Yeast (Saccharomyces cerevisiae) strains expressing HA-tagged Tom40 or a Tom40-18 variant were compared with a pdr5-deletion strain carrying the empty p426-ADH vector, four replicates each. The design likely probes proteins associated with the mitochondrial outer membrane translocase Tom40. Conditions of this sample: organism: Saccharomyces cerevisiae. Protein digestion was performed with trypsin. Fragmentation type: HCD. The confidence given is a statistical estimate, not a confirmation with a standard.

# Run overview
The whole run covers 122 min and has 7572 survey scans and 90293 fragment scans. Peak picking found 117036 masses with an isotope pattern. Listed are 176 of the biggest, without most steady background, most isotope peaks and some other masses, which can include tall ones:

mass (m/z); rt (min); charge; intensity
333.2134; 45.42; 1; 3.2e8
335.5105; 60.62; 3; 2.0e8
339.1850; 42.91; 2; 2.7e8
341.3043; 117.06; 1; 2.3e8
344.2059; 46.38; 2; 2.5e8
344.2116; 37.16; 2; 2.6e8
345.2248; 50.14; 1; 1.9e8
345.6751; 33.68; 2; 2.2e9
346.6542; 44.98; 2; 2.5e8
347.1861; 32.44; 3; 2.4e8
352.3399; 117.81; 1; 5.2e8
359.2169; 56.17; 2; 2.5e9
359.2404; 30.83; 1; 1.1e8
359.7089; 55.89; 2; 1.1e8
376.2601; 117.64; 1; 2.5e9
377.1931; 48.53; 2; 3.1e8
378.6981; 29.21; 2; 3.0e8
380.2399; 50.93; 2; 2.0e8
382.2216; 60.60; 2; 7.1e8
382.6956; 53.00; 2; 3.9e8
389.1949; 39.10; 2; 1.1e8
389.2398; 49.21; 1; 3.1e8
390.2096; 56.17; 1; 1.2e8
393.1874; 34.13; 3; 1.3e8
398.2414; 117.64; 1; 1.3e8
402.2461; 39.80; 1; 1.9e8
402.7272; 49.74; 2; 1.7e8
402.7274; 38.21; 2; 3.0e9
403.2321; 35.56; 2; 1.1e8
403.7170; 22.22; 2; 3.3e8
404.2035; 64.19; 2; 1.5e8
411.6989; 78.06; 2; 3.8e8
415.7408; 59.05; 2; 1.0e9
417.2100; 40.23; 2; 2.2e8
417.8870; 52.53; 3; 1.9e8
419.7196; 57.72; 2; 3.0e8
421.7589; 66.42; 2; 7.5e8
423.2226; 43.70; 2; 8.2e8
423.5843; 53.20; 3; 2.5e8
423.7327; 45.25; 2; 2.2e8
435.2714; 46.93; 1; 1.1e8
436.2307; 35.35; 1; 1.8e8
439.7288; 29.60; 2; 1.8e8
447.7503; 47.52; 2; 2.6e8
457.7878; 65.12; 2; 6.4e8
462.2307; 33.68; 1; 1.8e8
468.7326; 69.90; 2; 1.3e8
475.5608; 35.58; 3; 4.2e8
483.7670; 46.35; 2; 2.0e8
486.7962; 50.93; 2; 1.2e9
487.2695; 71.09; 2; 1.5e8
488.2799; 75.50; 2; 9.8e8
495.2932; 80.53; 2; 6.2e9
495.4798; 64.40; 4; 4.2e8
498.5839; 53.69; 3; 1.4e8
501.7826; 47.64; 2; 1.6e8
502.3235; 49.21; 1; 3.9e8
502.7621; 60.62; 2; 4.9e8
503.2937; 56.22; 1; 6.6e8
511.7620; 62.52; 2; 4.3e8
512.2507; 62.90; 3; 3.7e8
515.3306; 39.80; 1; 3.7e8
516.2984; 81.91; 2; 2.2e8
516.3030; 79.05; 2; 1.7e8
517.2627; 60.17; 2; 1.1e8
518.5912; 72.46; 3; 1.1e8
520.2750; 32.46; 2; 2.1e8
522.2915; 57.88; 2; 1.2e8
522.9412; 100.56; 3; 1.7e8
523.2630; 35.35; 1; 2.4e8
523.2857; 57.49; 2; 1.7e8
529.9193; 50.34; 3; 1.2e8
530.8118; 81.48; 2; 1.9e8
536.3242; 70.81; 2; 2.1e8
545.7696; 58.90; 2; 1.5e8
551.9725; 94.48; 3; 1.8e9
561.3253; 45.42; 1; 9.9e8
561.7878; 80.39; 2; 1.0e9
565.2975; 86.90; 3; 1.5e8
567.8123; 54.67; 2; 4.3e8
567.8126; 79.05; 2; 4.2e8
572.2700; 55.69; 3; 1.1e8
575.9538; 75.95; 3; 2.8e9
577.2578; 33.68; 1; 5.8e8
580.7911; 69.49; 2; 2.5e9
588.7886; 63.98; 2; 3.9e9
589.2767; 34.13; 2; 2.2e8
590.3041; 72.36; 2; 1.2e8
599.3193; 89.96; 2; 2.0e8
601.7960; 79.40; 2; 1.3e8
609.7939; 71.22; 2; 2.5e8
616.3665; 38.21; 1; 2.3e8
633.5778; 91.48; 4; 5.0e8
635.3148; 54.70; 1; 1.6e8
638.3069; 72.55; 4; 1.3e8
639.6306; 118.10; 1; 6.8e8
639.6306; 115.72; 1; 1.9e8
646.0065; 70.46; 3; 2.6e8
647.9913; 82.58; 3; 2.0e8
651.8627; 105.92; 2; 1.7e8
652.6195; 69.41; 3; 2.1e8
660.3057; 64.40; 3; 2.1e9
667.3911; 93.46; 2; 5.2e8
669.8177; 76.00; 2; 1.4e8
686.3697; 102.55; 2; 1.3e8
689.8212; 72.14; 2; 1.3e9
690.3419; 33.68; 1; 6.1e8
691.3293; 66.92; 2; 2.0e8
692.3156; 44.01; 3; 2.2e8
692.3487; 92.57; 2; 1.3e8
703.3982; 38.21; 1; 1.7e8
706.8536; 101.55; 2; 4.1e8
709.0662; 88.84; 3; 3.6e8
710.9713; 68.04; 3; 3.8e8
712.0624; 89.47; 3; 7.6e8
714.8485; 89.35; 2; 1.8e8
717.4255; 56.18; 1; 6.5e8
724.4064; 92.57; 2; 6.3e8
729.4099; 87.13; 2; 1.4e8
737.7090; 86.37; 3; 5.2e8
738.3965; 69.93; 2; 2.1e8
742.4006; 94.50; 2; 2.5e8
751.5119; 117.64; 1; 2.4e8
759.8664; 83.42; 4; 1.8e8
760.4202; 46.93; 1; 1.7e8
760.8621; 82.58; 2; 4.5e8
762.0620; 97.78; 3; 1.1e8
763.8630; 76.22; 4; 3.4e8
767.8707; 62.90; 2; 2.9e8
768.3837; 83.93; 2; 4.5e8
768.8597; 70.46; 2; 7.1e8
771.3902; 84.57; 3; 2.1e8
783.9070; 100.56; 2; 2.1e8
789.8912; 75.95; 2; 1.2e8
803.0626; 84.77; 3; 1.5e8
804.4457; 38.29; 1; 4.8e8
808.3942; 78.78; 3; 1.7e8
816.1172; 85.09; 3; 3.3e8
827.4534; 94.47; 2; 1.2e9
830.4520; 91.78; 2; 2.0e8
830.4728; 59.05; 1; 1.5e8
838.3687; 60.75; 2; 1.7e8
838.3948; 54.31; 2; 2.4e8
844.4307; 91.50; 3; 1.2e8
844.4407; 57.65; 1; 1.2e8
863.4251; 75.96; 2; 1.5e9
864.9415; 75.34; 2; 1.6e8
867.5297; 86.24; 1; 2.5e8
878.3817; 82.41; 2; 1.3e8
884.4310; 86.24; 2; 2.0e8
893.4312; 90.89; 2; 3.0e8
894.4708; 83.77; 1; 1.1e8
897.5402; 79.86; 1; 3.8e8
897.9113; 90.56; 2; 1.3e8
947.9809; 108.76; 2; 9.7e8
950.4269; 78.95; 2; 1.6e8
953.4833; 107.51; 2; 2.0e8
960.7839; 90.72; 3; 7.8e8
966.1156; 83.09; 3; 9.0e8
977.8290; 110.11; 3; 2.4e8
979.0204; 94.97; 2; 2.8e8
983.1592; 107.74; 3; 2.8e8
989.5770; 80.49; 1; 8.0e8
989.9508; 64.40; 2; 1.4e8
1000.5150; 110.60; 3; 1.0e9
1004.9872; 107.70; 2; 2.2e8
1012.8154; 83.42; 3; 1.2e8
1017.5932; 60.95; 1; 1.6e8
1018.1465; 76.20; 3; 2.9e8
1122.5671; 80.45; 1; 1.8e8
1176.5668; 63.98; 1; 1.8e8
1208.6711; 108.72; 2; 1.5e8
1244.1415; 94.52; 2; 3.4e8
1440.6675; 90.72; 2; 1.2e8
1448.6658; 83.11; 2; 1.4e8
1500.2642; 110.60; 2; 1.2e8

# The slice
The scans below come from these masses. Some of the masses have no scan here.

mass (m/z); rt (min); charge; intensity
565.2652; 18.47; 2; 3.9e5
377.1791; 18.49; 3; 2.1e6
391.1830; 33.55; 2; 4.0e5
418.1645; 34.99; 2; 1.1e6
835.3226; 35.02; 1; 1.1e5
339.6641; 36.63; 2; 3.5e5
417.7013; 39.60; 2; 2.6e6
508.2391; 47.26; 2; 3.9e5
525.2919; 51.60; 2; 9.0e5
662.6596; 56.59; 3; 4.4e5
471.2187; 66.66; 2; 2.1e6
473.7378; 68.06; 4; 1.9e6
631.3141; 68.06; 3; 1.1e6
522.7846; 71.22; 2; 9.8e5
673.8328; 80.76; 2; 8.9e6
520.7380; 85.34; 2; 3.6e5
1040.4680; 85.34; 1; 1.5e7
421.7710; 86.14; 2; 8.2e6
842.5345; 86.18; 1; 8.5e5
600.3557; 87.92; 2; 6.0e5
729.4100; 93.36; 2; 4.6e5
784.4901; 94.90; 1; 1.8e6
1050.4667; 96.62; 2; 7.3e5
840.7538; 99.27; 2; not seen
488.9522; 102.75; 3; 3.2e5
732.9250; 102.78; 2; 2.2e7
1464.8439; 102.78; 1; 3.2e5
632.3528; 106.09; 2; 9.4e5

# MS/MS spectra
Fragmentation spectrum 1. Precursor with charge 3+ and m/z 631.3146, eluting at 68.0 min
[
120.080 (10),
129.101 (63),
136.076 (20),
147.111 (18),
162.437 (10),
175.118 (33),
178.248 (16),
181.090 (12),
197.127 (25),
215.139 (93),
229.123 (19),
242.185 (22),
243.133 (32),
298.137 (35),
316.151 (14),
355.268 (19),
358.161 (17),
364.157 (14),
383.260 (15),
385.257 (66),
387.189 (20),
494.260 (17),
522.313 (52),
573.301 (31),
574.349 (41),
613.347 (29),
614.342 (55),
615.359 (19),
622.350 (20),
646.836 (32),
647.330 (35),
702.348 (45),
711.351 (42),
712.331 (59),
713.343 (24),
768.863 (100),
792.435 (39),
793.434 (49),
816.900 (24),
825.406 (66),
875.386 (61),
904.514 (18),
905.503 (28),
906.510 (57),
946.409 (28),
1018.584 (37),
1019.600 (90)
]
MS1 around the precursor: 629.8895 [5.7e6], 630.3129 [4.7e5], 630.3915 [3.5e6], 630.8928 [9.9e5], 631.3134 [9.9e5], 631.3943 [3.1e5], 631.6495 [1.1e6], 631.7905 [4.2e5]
Annotation:
175.118: y1
385.257: y3
522.313: y4
573.301: y9++
646.836: y10++
711.351: y11++
768.863: y12++
825.406: y13++
243.133: b2
702.348: y11-H2O++
816.900: y13-NH3++
215.139: a2
358.161: internal-LDE
120.080: imm(F)
Call: EILDEFDENHKHPIR [99%]

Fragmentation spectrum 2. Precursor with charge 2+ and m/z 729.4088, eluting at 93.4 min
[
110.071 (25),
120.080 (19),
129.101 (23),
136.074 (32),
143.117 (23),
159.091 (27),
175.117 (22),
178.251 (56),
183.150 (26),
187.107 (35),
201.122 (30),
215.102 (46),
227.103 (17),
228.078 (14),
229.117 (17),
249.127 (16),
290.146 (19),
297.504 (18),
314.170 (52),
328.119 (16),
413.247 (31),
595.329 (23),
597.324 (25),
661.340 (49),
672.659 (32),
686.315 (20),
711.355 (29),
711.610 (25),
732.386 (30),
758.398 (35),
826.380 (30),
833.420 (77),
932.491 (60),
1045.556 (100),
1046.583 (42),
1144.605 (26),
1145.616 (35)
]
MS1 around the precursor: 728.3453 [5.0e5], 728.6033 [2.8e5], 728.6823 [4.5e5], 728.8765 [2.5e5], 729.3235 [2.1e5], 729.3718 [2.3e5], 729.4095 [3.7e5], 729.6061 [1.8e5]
Annotation:
175.117: y1
595.329: y5
732.386: y6
833.420: y7
932.491: y8
215.102: b2
314.170: b3
413.247: b4
187.107: a2
110.071: imm(H)
136.074: imm(Y)
Call: DVVVLVTHGIYSR [99%]

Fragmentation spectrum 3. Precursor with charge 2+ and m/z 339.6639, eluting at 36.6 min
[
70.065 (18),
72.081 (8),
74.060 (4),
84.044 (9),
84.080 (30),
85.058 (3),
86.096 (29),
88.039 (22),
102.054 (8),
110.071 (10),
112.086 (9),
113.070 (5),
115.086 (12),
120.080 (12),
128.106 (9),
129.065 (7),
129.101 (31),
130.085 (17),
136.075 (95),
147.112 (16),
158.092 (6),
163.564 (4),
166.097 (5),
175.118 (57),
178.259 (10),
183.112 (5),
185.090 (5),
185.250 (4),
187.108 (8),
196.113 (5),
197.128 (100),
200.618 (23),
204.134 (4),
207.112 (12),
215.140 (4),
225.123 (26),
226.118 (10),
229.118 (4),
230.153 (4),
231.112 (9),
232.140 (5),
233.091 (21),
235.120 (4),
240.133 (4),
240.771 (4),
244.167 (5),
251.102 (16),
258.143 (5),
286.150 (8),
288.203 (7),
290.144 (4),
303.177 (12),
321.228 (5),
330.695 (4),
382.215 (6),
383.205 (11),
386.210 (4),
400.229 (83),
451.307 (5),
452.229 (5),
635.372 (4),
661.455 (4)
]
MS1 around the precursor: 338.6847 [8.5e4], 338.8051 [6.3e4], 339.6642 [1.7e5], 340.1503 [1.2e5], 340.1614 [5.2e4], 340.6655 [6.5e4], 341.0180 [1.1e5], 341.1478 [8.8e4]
Annotation: -
Call: unassigned

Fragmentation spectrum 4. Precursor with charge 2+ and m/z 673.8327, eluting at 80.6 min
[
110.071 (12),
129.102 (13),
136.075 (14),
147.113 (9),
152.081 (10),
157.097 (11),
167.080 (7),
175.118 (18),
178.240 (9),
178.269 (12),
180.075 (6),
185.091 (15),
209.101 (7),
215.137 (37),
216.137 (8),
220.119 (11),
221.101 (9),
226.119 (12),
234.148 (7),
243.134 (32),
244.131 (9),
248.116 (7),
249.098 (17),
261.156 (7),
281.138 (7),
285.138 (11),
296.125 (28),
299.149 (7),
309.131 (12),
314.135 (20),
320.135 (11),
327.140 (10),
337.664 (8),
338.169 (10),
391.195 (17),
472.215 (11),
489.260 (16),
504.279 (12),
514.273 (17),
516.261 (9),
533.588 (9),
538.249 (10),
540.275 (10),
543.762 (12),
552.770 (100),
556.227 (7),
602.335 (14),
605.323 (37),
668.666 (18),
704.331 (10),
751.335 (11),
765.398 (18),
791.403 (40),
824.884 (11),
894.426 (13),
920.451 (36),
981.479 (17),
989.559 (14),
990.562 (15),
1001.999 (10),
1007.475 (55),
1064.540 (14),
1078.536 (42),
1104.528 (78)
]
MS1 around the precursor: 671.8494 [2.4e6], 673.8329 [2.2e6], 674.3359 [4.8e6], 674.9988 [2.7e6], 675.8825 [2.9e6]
Annotation:
175.118: y1
391.195: y3
504.279: y4
605.323: y5
791.403: y6
920.451: y7
1007.475: y8
1104.528: y9
552.770: y9++
243.134: b2
543.762: y9-H2O++
538.249: b5-H2O
215.137: a2
157.097: internal-PS-CO
167.080: internal-PS-H2O
185.091: internal-PS
296.125: internal-EPS-H2O
314.135: internal-EPS
Call: LEPSEWTISER [99%]

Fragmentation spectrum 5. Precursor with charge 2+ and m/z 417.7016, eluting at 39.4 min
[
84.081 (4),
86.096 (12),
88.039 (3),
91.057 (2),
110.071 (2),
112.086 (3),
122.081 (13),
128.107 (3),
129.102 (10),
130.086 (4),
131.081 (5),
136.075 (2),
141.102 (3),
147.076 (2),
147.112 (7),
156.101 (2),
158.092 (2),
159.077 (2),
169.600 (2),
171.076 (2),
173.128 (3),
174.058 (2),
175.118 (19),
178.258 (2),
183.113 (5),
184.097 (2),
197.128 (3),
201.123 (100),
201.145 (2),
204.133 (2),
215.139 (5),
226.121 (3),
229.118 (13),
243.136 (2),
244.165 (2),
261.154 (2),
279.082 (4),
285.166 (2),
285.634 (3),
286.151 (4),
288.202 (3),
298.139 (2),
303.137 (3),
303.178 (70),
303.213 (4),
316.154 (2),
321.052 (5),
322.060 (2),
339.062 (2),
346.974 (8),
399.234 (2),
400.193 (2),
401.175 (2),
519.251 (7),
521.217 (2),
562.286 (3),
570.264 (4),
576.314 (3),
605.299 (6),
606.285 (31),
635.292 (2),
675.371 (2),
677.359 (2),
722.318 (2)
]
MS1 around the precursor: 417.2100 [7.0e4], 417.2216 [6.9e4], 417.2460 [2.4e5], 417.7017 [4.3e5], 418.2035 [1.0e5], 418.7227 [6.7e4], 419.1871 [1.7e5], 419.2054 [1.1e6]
Annotation: -
Call: unassigned

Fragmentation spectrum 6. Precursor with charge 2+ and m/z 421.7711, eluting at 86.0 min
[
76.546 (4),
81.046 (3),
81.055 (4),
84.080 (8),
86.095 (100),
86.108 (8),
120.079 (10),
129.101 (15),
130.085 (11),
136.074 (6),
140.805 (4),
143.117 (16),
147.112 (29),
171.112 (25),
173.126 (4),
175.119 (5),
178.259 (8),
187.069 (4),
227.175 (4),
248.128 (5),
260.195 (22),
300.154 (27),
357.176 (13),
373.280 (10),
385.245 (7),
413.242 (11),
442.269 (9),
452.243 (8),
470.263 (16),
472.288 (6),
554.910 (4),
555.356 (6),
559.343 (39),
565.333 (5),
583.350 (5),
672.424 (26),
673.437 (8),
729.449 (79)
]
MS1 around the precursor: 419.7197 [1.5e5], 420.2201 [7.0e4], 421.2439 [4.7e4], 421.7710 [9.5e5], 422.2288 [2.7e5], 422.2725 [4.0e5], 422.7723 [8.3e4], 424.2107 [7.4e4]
Annotation:
147.112: y1
260.195: y2
373.280: y3
559.343: y5
672.424: y6
729.449: y7
171.112: b2
470.263: b5
583.350: b6
129.101: y1-H2O
130.085: y1-NH3
452.243: b5-H2O
565.333: b6-H2O
143.117: a2
187.069: internal-GE
227.175: internal-II
300.154: internal-LGE
357.176: internal-GLGE
84.080: imm(K-NH3)
86.095: imm(L/I)
Call: LGLGEIIK [85%] / none of these [15%]

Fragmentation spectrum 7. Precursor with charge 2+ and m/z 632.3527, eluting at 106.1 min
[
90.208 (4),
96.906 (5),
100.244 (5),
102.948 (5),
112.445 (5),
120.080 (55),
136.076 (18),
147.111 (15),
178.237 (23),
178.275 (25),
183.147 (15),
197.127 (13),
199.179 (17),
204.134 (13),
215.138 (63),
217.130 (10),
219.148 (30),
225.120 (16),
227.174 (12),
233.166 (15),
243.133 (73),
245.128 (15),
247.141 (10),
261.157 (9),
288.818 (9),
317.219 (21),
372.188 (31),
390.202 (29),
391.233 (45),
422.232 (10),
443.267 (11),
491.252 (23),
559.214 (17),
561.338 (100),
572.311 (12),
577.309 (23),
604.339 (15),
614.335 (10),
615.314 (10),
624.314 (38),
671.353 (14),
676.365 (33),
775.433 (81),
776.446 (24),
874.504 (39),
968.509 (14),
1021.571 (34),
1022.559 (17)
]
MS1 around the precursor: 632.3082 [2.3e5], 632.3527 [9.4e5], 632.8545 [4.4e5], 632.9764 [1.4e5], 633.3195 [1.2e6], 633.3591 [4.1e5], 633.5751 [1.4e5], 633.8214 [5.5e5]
Annotation:
147.111: y1
204.134: y2
317.219: y3
561.338: y5
676.365: y6
775.433: y7
874.504: y8
1021.571: y9
243.133: b2
390.202: b3
225.120: b2-H2O
372.188: b3-H2O
215.138: a2
233.166: internal-LF-CO
245.128: internal-PF
261.157: internal-LF
120.080: imm(F)
Call: ELFVVDPFIGK [99%]

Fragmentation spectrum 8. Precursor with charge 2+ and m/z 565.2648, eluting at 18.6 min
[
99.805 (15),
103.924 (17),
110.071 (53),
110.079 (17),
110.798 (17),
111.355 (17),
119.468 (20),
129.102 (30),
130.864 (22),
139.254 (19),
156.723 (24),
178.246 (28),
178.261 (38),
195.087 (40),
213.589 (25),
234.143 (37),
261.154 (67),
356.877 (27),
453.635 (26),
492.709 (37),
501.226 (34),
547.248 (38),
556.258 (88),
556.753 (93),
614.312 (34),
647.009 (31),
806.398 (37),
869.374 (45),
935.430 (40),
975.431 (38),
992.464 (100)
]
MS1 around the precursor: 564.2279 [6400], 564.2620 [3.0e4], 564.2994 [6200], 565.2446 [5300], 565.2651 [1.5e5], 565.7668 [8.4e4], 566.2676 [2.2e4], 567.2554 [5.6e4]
Annotation:
261.154: y2
806.398: y7
935.430: y8
992.464: y9
195.087: b2
869.374: b8
129.102: y1-H2O
975.431: y9-NH3
556.258: precursor-H2O++
556.753: precursor-NH3++
110.071: imm(H)
Call: HGESESNKNK [90%]

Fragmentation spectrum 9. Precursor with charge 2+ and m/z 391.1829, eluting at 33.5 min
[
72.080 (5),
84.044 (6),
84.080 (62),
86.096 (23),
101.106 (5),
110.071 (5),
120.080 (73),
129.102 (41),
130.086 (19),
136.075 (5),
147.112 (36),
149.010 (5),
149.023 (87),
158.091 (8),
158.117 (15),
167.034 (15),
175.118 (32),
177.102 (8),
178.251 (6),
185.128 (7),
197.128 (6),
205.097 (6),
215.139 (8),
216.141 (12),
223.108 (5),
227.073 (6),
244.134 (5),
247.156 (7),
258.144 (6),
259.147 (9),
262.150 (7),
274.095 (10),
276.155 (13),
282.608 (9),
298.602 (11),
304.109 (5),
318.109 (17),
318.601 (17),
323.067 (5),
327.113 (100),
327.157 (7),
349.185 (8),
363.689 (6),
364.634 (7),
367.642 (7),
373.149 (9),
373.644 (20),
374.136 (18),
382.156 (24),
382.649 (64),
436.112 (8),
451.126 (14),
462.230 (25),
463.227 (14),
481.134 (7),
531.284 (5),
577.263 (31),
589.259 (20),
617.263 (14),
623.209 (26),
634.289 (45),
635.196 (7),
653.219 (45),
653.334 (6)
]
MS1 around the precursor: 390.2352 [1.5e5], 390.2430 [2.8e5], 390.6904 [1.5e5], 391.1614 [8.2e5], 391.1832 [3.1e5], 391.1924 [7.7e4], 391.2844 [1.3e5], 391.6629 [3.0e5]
Annotation:
175.118: y1
262.150: y2
349.185: y3
463.227: y4
577.263: y5
634.289: y6
205.097: b2
158.091: y1-NH3
223.108: y4-H2O++
617.263: y6-NH3
177.102: a2
120.080: imm(F)
Call: FGNNSSR [99%]

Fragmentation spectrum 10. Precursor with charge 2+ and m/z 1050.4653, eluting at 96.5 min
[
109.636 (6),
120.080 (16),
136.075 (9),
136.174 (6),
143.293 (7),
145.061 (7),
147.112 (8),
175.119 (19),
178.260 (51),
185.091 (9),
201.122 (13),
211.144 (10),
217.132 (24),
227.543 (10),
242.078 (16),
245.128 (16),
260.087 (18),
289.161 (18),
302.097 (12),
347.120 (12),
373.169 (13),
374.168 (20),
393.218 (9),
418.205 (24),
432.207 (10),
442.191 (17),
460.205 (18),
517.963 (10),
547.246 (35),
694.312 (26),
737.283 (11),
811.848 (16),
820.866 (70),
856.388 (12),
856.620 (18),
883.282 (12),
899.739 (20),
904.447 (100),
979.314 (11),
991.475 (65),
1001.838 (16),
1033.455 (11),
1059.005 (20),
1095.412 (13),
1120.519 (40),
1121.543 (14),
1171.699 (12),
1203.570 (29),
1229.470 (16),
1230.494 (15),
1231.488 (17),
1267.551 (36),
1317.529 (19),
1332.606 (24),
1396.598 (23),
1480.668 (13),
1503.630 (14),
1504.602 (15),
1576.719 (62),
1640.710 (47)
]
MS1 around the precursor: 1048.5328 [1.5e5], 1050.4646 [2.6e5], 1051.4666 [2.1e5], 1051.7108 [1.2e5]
Annotation:
175.119: y1
289.161: y2
418.205: y3
547.246: y4
694.312: y5
904.447: y7
991.475: y8
1120.519: y9
1267.551: y10
1396.598: y11
1640.710: y13
820.866: y13++
145.061: b2
260.087: b3
373.169: b4
460.205: b5
1332.606: y11-CH4SO
1576.719: y13-CH4SO
811.848: y13-H2O++
242.078: b3-H2O
442.191: b5-H2O
432.207: a5
185.091: internal-SP
201.122: internal-LS
211.144: internal-PL
217.132: internal-PF-CO
245.128: internal-PF
374.168: internal-PFE
737.283: internal-PFEM(+15.99)ES
120.080: imm(F)
Call: GSDLSPFEM(+15.99)ESPLFEENR [99%]

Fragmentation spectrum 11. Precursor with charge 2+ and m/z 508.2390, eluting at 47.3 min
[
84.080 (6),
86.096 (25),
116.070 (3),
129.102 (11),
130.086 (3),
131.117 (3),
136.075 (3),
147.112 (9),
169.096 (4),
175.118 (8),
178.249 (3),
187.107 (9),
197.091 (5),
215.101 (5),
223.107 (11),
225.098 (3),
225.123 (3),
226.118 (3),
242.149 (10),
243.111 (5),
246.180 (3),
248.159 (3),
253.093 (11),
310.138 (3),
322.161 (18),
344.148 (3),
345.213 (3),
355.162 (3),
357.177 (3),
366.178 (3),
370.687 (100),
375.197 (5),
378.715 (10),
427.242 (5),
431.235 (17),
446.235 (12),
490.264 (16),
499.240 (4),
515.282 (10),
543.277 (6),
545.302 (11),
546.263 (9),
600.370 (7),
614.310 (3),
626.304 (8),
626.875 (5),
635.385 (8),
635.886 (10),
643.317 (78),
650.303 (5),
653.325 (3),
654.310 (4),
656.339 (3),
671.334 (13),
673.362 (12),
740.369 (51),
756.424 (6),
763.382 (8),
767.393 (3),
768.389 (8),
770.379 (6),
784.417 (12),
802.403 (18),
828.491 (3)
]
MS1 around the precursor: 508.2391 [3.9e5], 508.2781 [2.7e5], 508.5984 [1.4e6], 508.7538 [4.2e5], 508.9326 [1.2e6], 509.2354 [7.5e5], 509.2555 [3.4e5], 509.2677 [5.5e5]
Annotation:
147.112: y1
248.159: y2
345.213: y3
650.303: y5
763.382: y6
253.093: b2
366.178: b3
129.102: y1-H2O
130.086: y1-NH3
225.098: a2
499.240: precursor-H2O++
84.080: imm(K-NH3)
86.096: imm(L/I)
Call: DHIMC[+71.0371]PTK [90%]

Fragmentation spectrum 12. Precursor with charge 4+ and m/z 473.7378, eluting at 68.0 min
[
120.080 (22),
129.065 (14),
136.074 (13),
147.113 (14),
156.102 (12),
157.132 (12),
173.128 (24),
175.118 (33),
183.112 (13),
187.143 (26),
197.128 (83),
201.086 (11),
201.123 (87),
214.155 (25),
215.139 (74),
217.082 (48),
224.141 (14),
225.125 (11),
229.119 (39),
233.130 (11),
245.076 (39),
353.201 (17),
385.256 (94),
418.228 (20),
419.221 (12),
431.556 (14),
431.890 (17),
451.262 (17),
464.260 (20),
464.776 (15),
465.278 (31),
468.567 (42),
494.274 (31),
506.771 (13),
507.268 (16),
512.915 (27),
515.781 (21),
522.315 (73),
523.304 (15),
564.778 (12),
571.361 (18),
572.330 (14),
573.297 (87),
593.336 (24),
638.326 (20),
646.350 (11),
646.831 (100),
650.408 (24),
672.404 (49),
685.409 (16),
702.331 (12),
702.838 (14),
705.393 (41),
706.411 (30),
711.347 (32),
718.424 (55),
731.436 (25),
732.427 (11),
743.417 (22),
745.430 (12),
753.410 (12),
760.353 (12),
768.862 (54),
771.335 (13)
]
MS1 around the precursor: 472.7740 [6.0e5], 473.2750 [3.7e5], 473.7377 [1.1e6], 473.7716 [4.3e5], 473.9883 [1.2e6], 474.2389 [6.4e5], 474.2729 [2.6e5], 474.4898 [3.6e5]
The same neutral mass as scan 1, at another charge and at about the same time. Shared peaks include that scan's y1, y3, y4, y9++, y10++, y11++ and y12++.
Annotation:
175.118: y1
385.256: y3
522.315: y4
650.408: y5
451.262: y7++
515.781: y8++
573.297: y9++
646.831: y10++
431.556: y10+++
711.347: y11++
768.862: y12++
512.915: y12+++
506.771: y8-H2O++
507.268: y8-NH3++
564.778: y9-NH3++
638.326: y10-NH3++
702.331: y11-H2O++
702.838: y11-NH3++
760.353: y12-NH3++
225.125: b2-H2O
215.139: a2
201.123: internal-LD-CO
217.082: internal-DE-CO
229.119: internal-LD
245.076: internal-DE
120.080: imm(F)
431.890: y10+++ 13C
Call: EILDEFDENHKHPIR [99%]

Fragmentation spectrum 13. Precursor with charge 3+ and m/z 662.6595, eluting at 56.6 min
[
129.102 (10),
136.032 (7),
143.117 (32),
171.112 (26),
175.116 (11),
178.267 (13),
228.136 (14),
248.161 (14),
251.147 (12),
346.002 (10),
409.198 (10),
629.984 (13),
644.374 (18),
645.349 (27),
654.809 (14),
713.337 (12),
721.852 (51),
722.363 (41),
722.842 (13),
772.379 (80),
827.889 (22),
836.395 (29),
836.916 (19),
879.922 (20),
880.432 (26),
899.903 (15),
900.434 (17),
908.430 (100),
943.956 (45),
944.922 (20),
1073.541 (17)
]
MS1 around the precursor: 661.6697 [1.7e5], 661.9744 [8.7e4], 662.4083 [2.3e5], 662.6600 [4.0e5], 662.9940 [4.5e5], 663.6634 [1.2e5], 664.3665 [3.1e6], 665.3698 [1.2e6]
Annotation:
175.116: y1
721.852: y12++
772.379: y13++
836.395: y14++
879.922: y15++
908.430: y16++
943.956: y17++
171.112: b2
228.136: b3
713.337: y12-NH3++
827.889: y14-NH3++
899.903: y16-NH3++
143.117: a2
Call: VAGSQTGTTHTINEEERR [90%]

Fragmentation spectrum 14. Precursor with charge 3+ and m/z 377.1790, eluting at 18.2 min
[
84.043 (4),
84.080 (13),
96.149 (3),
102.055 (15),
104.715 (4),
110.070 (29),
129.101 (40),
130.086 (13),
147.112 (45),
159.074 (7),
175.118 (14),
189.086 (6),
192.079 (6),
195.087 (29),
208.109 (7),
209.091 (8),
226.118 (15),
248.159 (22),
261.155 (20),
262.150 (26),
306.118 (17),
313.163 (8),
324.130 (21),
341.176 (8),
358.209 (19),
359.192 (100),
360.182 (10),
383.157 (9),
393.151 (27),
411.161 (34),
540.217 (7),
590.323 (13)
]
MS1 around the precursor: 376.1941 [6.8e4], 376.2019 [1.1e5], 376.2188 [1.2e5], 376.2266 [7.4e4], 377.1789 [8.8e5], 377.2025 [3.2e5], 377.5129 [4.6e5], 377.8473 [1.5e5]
Annotation:
147.112: y1
261.155: y2
590.323: y5
360.182: y6++
195.087: b2
324.130: b3
411.161: b4
129.101: y1-H2O
130.086: y1-NH3
306.118: b3-H2O
393.151: b4-H2O
84.043: imm(E-H2O)
84.080: imm(K-NH3)
102.055: imm(E)
110.070: imm(H)
Call: HGESESNKNK [99%]

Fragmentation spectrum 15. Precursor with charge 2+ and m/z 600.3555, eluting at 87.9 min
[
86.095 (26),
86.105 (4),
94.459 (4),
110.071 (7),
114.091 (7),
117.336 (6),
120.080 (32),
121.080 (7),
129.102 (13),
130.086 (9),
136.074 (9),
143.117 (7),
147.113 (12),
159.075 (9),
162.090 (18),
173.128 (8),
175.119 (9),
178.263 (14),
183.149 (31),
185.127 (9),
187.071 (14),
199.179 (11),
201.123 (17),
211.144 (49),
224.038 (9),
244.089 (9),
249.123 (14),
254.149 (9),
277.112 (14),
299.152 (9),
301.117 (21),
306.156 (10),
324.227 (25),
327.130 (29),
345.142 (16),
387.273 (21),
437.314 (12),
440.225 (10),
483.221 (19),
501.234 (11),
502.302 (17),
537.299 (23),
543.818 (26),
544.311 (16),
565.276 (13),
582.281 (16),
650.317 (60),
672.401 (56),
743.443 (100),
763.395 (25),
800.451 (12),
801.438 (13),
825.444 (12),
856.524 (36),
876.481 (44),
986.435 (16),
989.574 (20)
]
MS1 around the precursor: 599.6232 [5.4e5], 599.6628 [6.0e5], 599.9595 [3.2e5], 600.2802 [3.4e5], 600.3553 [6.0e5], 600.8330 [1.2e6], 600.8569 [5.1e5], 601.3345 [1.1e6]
Annotation:
147.113: y1
650.317: y5
763.395: y6
876.481: y7
989.574: y8
543.818: y9++
211.144: b2
324.227: b3
437.314: b4
129.102: y1-H2O
130.086: y1-NH3
183.149: a2
86.095: imm(L/I)
136.074: imm(Y)
Call: IPIIIPENYK [99%]

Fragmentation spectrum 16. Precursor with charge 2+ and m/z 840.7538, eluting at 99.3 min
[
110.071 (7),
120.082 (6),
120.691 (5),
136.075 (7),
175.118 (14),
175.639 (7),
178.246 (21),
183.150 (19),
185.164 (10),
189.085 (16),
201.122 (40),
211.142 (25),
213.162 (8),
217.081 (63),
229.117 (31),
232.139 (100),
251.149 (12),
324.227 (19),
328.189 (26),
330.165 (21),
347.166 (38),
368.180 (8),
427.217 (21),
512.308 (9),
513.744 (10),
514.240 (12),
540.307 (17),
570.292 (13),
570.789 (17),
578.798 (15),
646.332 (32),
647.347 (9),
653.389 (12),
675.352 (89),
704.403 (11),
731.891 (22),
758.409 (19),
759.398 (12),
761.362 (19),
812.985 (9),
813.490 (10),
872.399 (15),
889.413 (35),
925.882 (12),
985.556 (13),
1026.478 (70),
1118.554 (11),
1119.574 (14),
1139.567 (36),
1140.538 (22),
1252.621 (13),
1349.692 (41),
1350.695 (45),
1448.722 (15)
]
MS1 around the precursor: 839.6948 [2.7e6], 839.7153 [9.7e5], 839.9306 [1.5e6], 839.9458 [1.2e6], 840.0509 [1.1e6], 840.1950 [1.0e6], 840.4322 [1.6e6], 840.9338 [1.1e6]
Annotation: -
Call: not identified

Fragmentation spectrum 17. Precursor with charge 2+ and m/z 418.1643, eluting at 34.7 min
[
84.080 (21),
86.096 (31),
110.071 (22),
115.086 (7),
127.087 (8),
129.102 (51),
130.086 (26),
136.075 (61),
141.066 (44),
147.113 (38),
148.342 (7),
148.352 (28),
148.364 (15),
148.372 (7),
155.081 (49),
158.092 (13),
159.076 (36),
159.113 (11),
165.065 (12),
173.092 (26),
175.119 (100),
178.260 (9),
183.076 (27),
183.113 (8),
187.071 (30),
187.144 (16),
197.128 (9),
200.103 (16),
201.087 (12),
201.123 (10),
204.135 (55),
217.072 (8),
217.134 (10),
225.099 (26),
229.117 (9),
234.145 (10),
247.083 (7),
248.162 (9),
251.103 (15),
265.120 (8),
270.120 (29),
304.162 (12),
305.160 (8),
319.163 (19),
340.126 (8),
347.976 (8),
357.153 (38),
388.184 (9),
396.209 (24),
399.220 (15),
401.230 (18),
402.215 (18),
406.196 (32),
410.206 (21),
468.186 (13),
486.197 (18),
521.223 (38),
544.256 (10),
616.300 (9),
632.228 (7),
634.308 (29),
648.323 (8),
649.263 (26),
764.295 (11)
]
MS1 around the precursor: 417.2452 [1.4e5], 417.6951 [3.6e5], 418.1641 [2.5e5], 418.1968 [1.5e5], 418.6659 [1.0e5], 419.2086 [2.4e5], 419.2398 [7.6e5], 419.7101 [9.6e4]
Annotation:
270.120: y2
357.153: y3
486.197: y4
649.263: y5
764.295: y6
187.071: b2
340.126: y3-NH3
468.186: y4-H2O
632.228: y5-NH3
159.076: a2
110.071: imm(H)
136.075: imm(Y)
Call: ADYESHN [98%]

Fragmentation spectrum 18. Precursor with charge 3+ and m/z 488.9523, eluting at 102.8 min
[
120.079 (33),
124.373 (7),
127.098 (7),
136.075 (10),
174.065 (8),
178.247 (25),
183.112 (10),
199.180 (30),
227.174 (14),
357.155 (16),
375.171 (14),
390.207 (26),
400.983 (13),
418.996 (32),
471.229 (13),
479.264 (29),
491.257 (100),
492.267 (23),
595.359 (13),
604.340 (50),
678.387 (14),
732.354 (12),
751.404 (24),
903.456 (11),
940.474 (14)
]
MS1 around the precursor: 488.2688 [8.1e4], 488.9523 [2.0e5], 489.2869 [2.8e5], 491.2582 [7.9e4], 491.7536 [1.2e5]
Annotation:
390.207: y3
491.257: y4
604.340: y5
751.404: y6
227.174: b2
199.180: a2
120.079: imm(F)
Call: ILLSVSTFITSQR [90%]

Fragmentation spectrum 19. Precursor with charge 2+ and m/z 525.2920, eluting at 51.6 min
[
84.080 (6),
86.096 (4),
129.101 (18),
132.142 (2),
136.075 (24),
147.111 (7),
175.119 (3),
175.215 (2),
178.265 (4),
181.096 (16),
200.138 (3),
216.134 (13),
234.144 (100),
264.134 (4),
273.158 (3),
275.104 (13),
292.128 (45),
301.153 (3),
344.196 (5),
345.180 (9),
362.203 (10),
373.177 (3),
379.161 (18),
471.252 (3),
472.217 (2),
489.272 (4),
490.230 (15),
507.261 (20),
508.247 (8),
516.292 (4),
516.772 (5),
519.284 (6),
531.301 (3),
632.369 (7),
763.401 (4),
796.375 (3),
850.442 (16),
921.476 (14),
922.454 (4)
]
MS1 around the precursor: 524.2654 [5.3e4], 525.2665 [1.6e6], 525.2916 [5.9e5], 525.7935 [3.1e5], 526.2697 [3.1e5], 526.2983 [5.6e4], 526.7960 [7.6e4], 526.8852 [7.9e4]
Annotation:
175.119: y1
519.284: y5
632.369: y6
763.401: y7
850.442: y8
921.476: y9
200.138: b2
531.301: b5
516.292: precursor-H2O++
516.772: precursor-NH3++
84.080: imm(K-NH3)
86.096: imm(L/I)
Call: KASMIISGSR [99%]

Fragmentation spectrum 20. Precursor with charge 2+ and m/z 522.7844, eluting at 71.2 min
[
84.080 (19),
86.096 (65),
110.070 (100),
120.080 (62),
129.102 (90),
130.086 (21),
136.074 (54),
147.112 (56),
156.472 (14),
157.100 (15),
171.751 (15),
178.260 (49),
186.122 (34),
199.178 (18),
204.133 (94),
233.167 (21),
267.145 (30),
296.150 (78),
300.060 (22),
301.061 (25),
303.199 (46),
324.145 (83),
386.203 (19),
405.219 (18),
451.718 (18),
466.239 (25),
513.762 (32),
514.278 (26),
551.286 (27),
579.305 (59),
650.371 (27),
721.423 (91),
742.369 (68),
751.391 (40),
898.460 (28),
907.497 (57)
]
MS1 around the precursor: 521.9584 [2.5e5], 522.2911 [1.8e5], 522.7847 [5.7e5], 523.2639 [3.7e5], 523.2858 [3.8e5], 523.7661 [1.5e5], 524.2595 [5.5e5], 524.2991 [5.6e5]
Annotation:
147.112: y1
204.133: y2
303.199: y3
721.423: y7
907.497: y8
324.145: b2
579.305: b5
742.369: b6
898.460: b8
129.102: y1-H2O
130.086: y1-NH3
186.122: y2-H2O
296.150: a2
514.278: precursor-NH3++
84.080: imm(K-NH3)
86.096: imm(L/I)
110.070: imm(H)
136.074: imm(Y)
Call: HWAAIYVGK [99%]

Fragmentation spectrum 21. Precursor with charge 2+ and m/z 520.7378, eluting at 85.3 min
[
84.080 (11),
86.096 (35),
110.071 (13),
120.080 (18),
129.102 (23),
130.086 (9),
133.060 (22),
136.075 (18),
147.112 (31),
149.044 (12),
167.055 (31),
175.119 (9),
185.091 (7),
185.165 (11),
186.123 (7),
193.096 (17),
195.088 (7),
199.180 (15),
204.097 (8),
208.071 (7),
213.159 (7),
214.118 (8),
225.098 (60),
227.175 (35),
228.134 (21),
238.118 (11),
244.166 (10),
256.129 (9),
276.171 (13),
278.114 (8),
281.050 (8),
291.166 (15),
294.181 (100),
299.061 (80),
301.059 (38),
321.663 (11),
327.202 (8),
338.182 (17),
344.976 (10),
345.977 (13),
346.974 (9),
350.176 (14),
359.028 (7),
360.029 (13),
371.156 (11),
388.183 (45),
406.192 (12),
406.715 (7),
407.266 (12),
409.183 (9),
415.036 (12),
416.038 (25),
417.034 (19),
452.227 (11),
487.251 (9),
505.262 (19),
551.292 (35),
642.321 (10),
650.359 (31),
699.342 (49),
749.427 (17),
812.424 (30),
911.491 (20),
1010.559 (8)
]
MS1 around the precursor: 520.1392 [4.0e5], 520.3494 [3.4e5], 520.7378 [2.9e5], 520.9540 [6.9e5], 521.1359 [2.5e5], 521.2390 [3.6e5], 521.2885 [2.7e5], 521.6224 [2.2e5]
Annotation:
133.060: y1
204.097: y2
388.183: y4
487.251: y5
278.114: b3
371.156: y4-NH3
193.096: a2
120.080: imm(F)
136.075: imm(Y)
Call: GYGFEVPSAN [90%]

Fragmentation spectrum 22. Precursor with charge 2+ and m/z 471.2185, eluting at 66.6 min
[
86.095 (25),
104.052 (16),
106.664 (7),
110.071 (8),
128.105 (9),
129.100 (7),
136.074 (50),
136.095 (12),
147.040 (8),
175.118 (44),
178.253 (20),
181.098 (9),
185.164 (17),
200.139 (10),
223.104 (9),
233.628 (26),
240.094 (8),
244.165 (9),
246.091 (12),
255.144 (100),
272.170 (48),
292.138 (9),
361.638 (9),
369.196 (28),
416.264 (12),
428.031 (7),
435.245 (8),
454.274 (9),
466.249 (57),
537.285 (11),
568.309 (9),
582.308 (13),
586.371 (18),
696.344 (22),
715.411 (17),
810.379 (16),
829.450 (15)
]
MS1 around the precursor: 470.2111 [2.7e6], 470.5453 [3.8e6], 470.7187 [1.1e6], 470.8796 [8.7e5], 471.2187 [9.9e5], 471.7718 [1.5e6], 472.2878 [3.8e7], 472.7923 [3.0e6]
Annotation:
175.118: y1
272.170: y2
582.308: y4
696.344: y5
810.379: y6
246.091: b2
255.144: y2-NH3
104.052: imm(M)
136.074: imm(Y)
Call: MNNFYPR [95%]

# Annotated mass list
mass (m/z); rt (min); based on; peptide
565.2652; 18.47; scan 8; HGESESNKNK
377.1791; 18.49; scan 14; HGESESNKNK
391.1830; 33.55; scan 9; FGNNSSR
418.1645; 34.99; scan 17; ADYESHN
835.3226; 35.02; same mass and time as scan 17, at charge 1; ADYESHN
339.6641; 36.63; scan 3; unknown
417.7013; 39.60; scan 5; unknown
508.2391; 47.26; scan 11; DHIMC[+71.0371]PTK
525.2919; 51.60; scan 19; KASMIISGSR
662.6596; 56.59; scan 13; VAGSQTGTTHTINEEERR
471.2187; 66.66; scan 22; MNNFYPR
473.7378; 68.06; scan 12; EILDEFDENHKHPIR
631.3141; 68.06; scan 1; EILDEFDENHKHPIR
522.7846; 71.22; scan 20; HWAAIYVGK
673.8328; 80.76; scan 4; LEPSEWTISER
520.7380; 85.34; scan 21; GYGFEVPSAN
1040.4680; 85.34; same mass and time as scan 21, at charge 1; GYGFEVPSAN
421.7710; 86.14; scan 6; LGLGEIIK
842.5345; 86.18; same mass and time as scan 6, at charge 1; LGLGEIIK
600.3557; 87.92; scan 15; IPIIIPENYK
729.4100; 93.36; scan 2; DVVVLVTHGIYSR
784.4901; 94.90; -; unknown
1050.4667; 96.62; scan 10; GSDLSPFEM(+15.99)ESPLFEENR
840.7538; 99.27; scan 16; unknown
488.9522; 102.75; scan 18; ILLSVSTFITSQR
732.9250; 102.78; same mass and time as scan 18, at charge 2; ILLSVSTFITSQR
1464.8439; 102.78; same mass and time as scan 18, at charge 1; ILLSVSTFITSQR
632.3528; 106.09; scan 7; ELFVVDPFIGK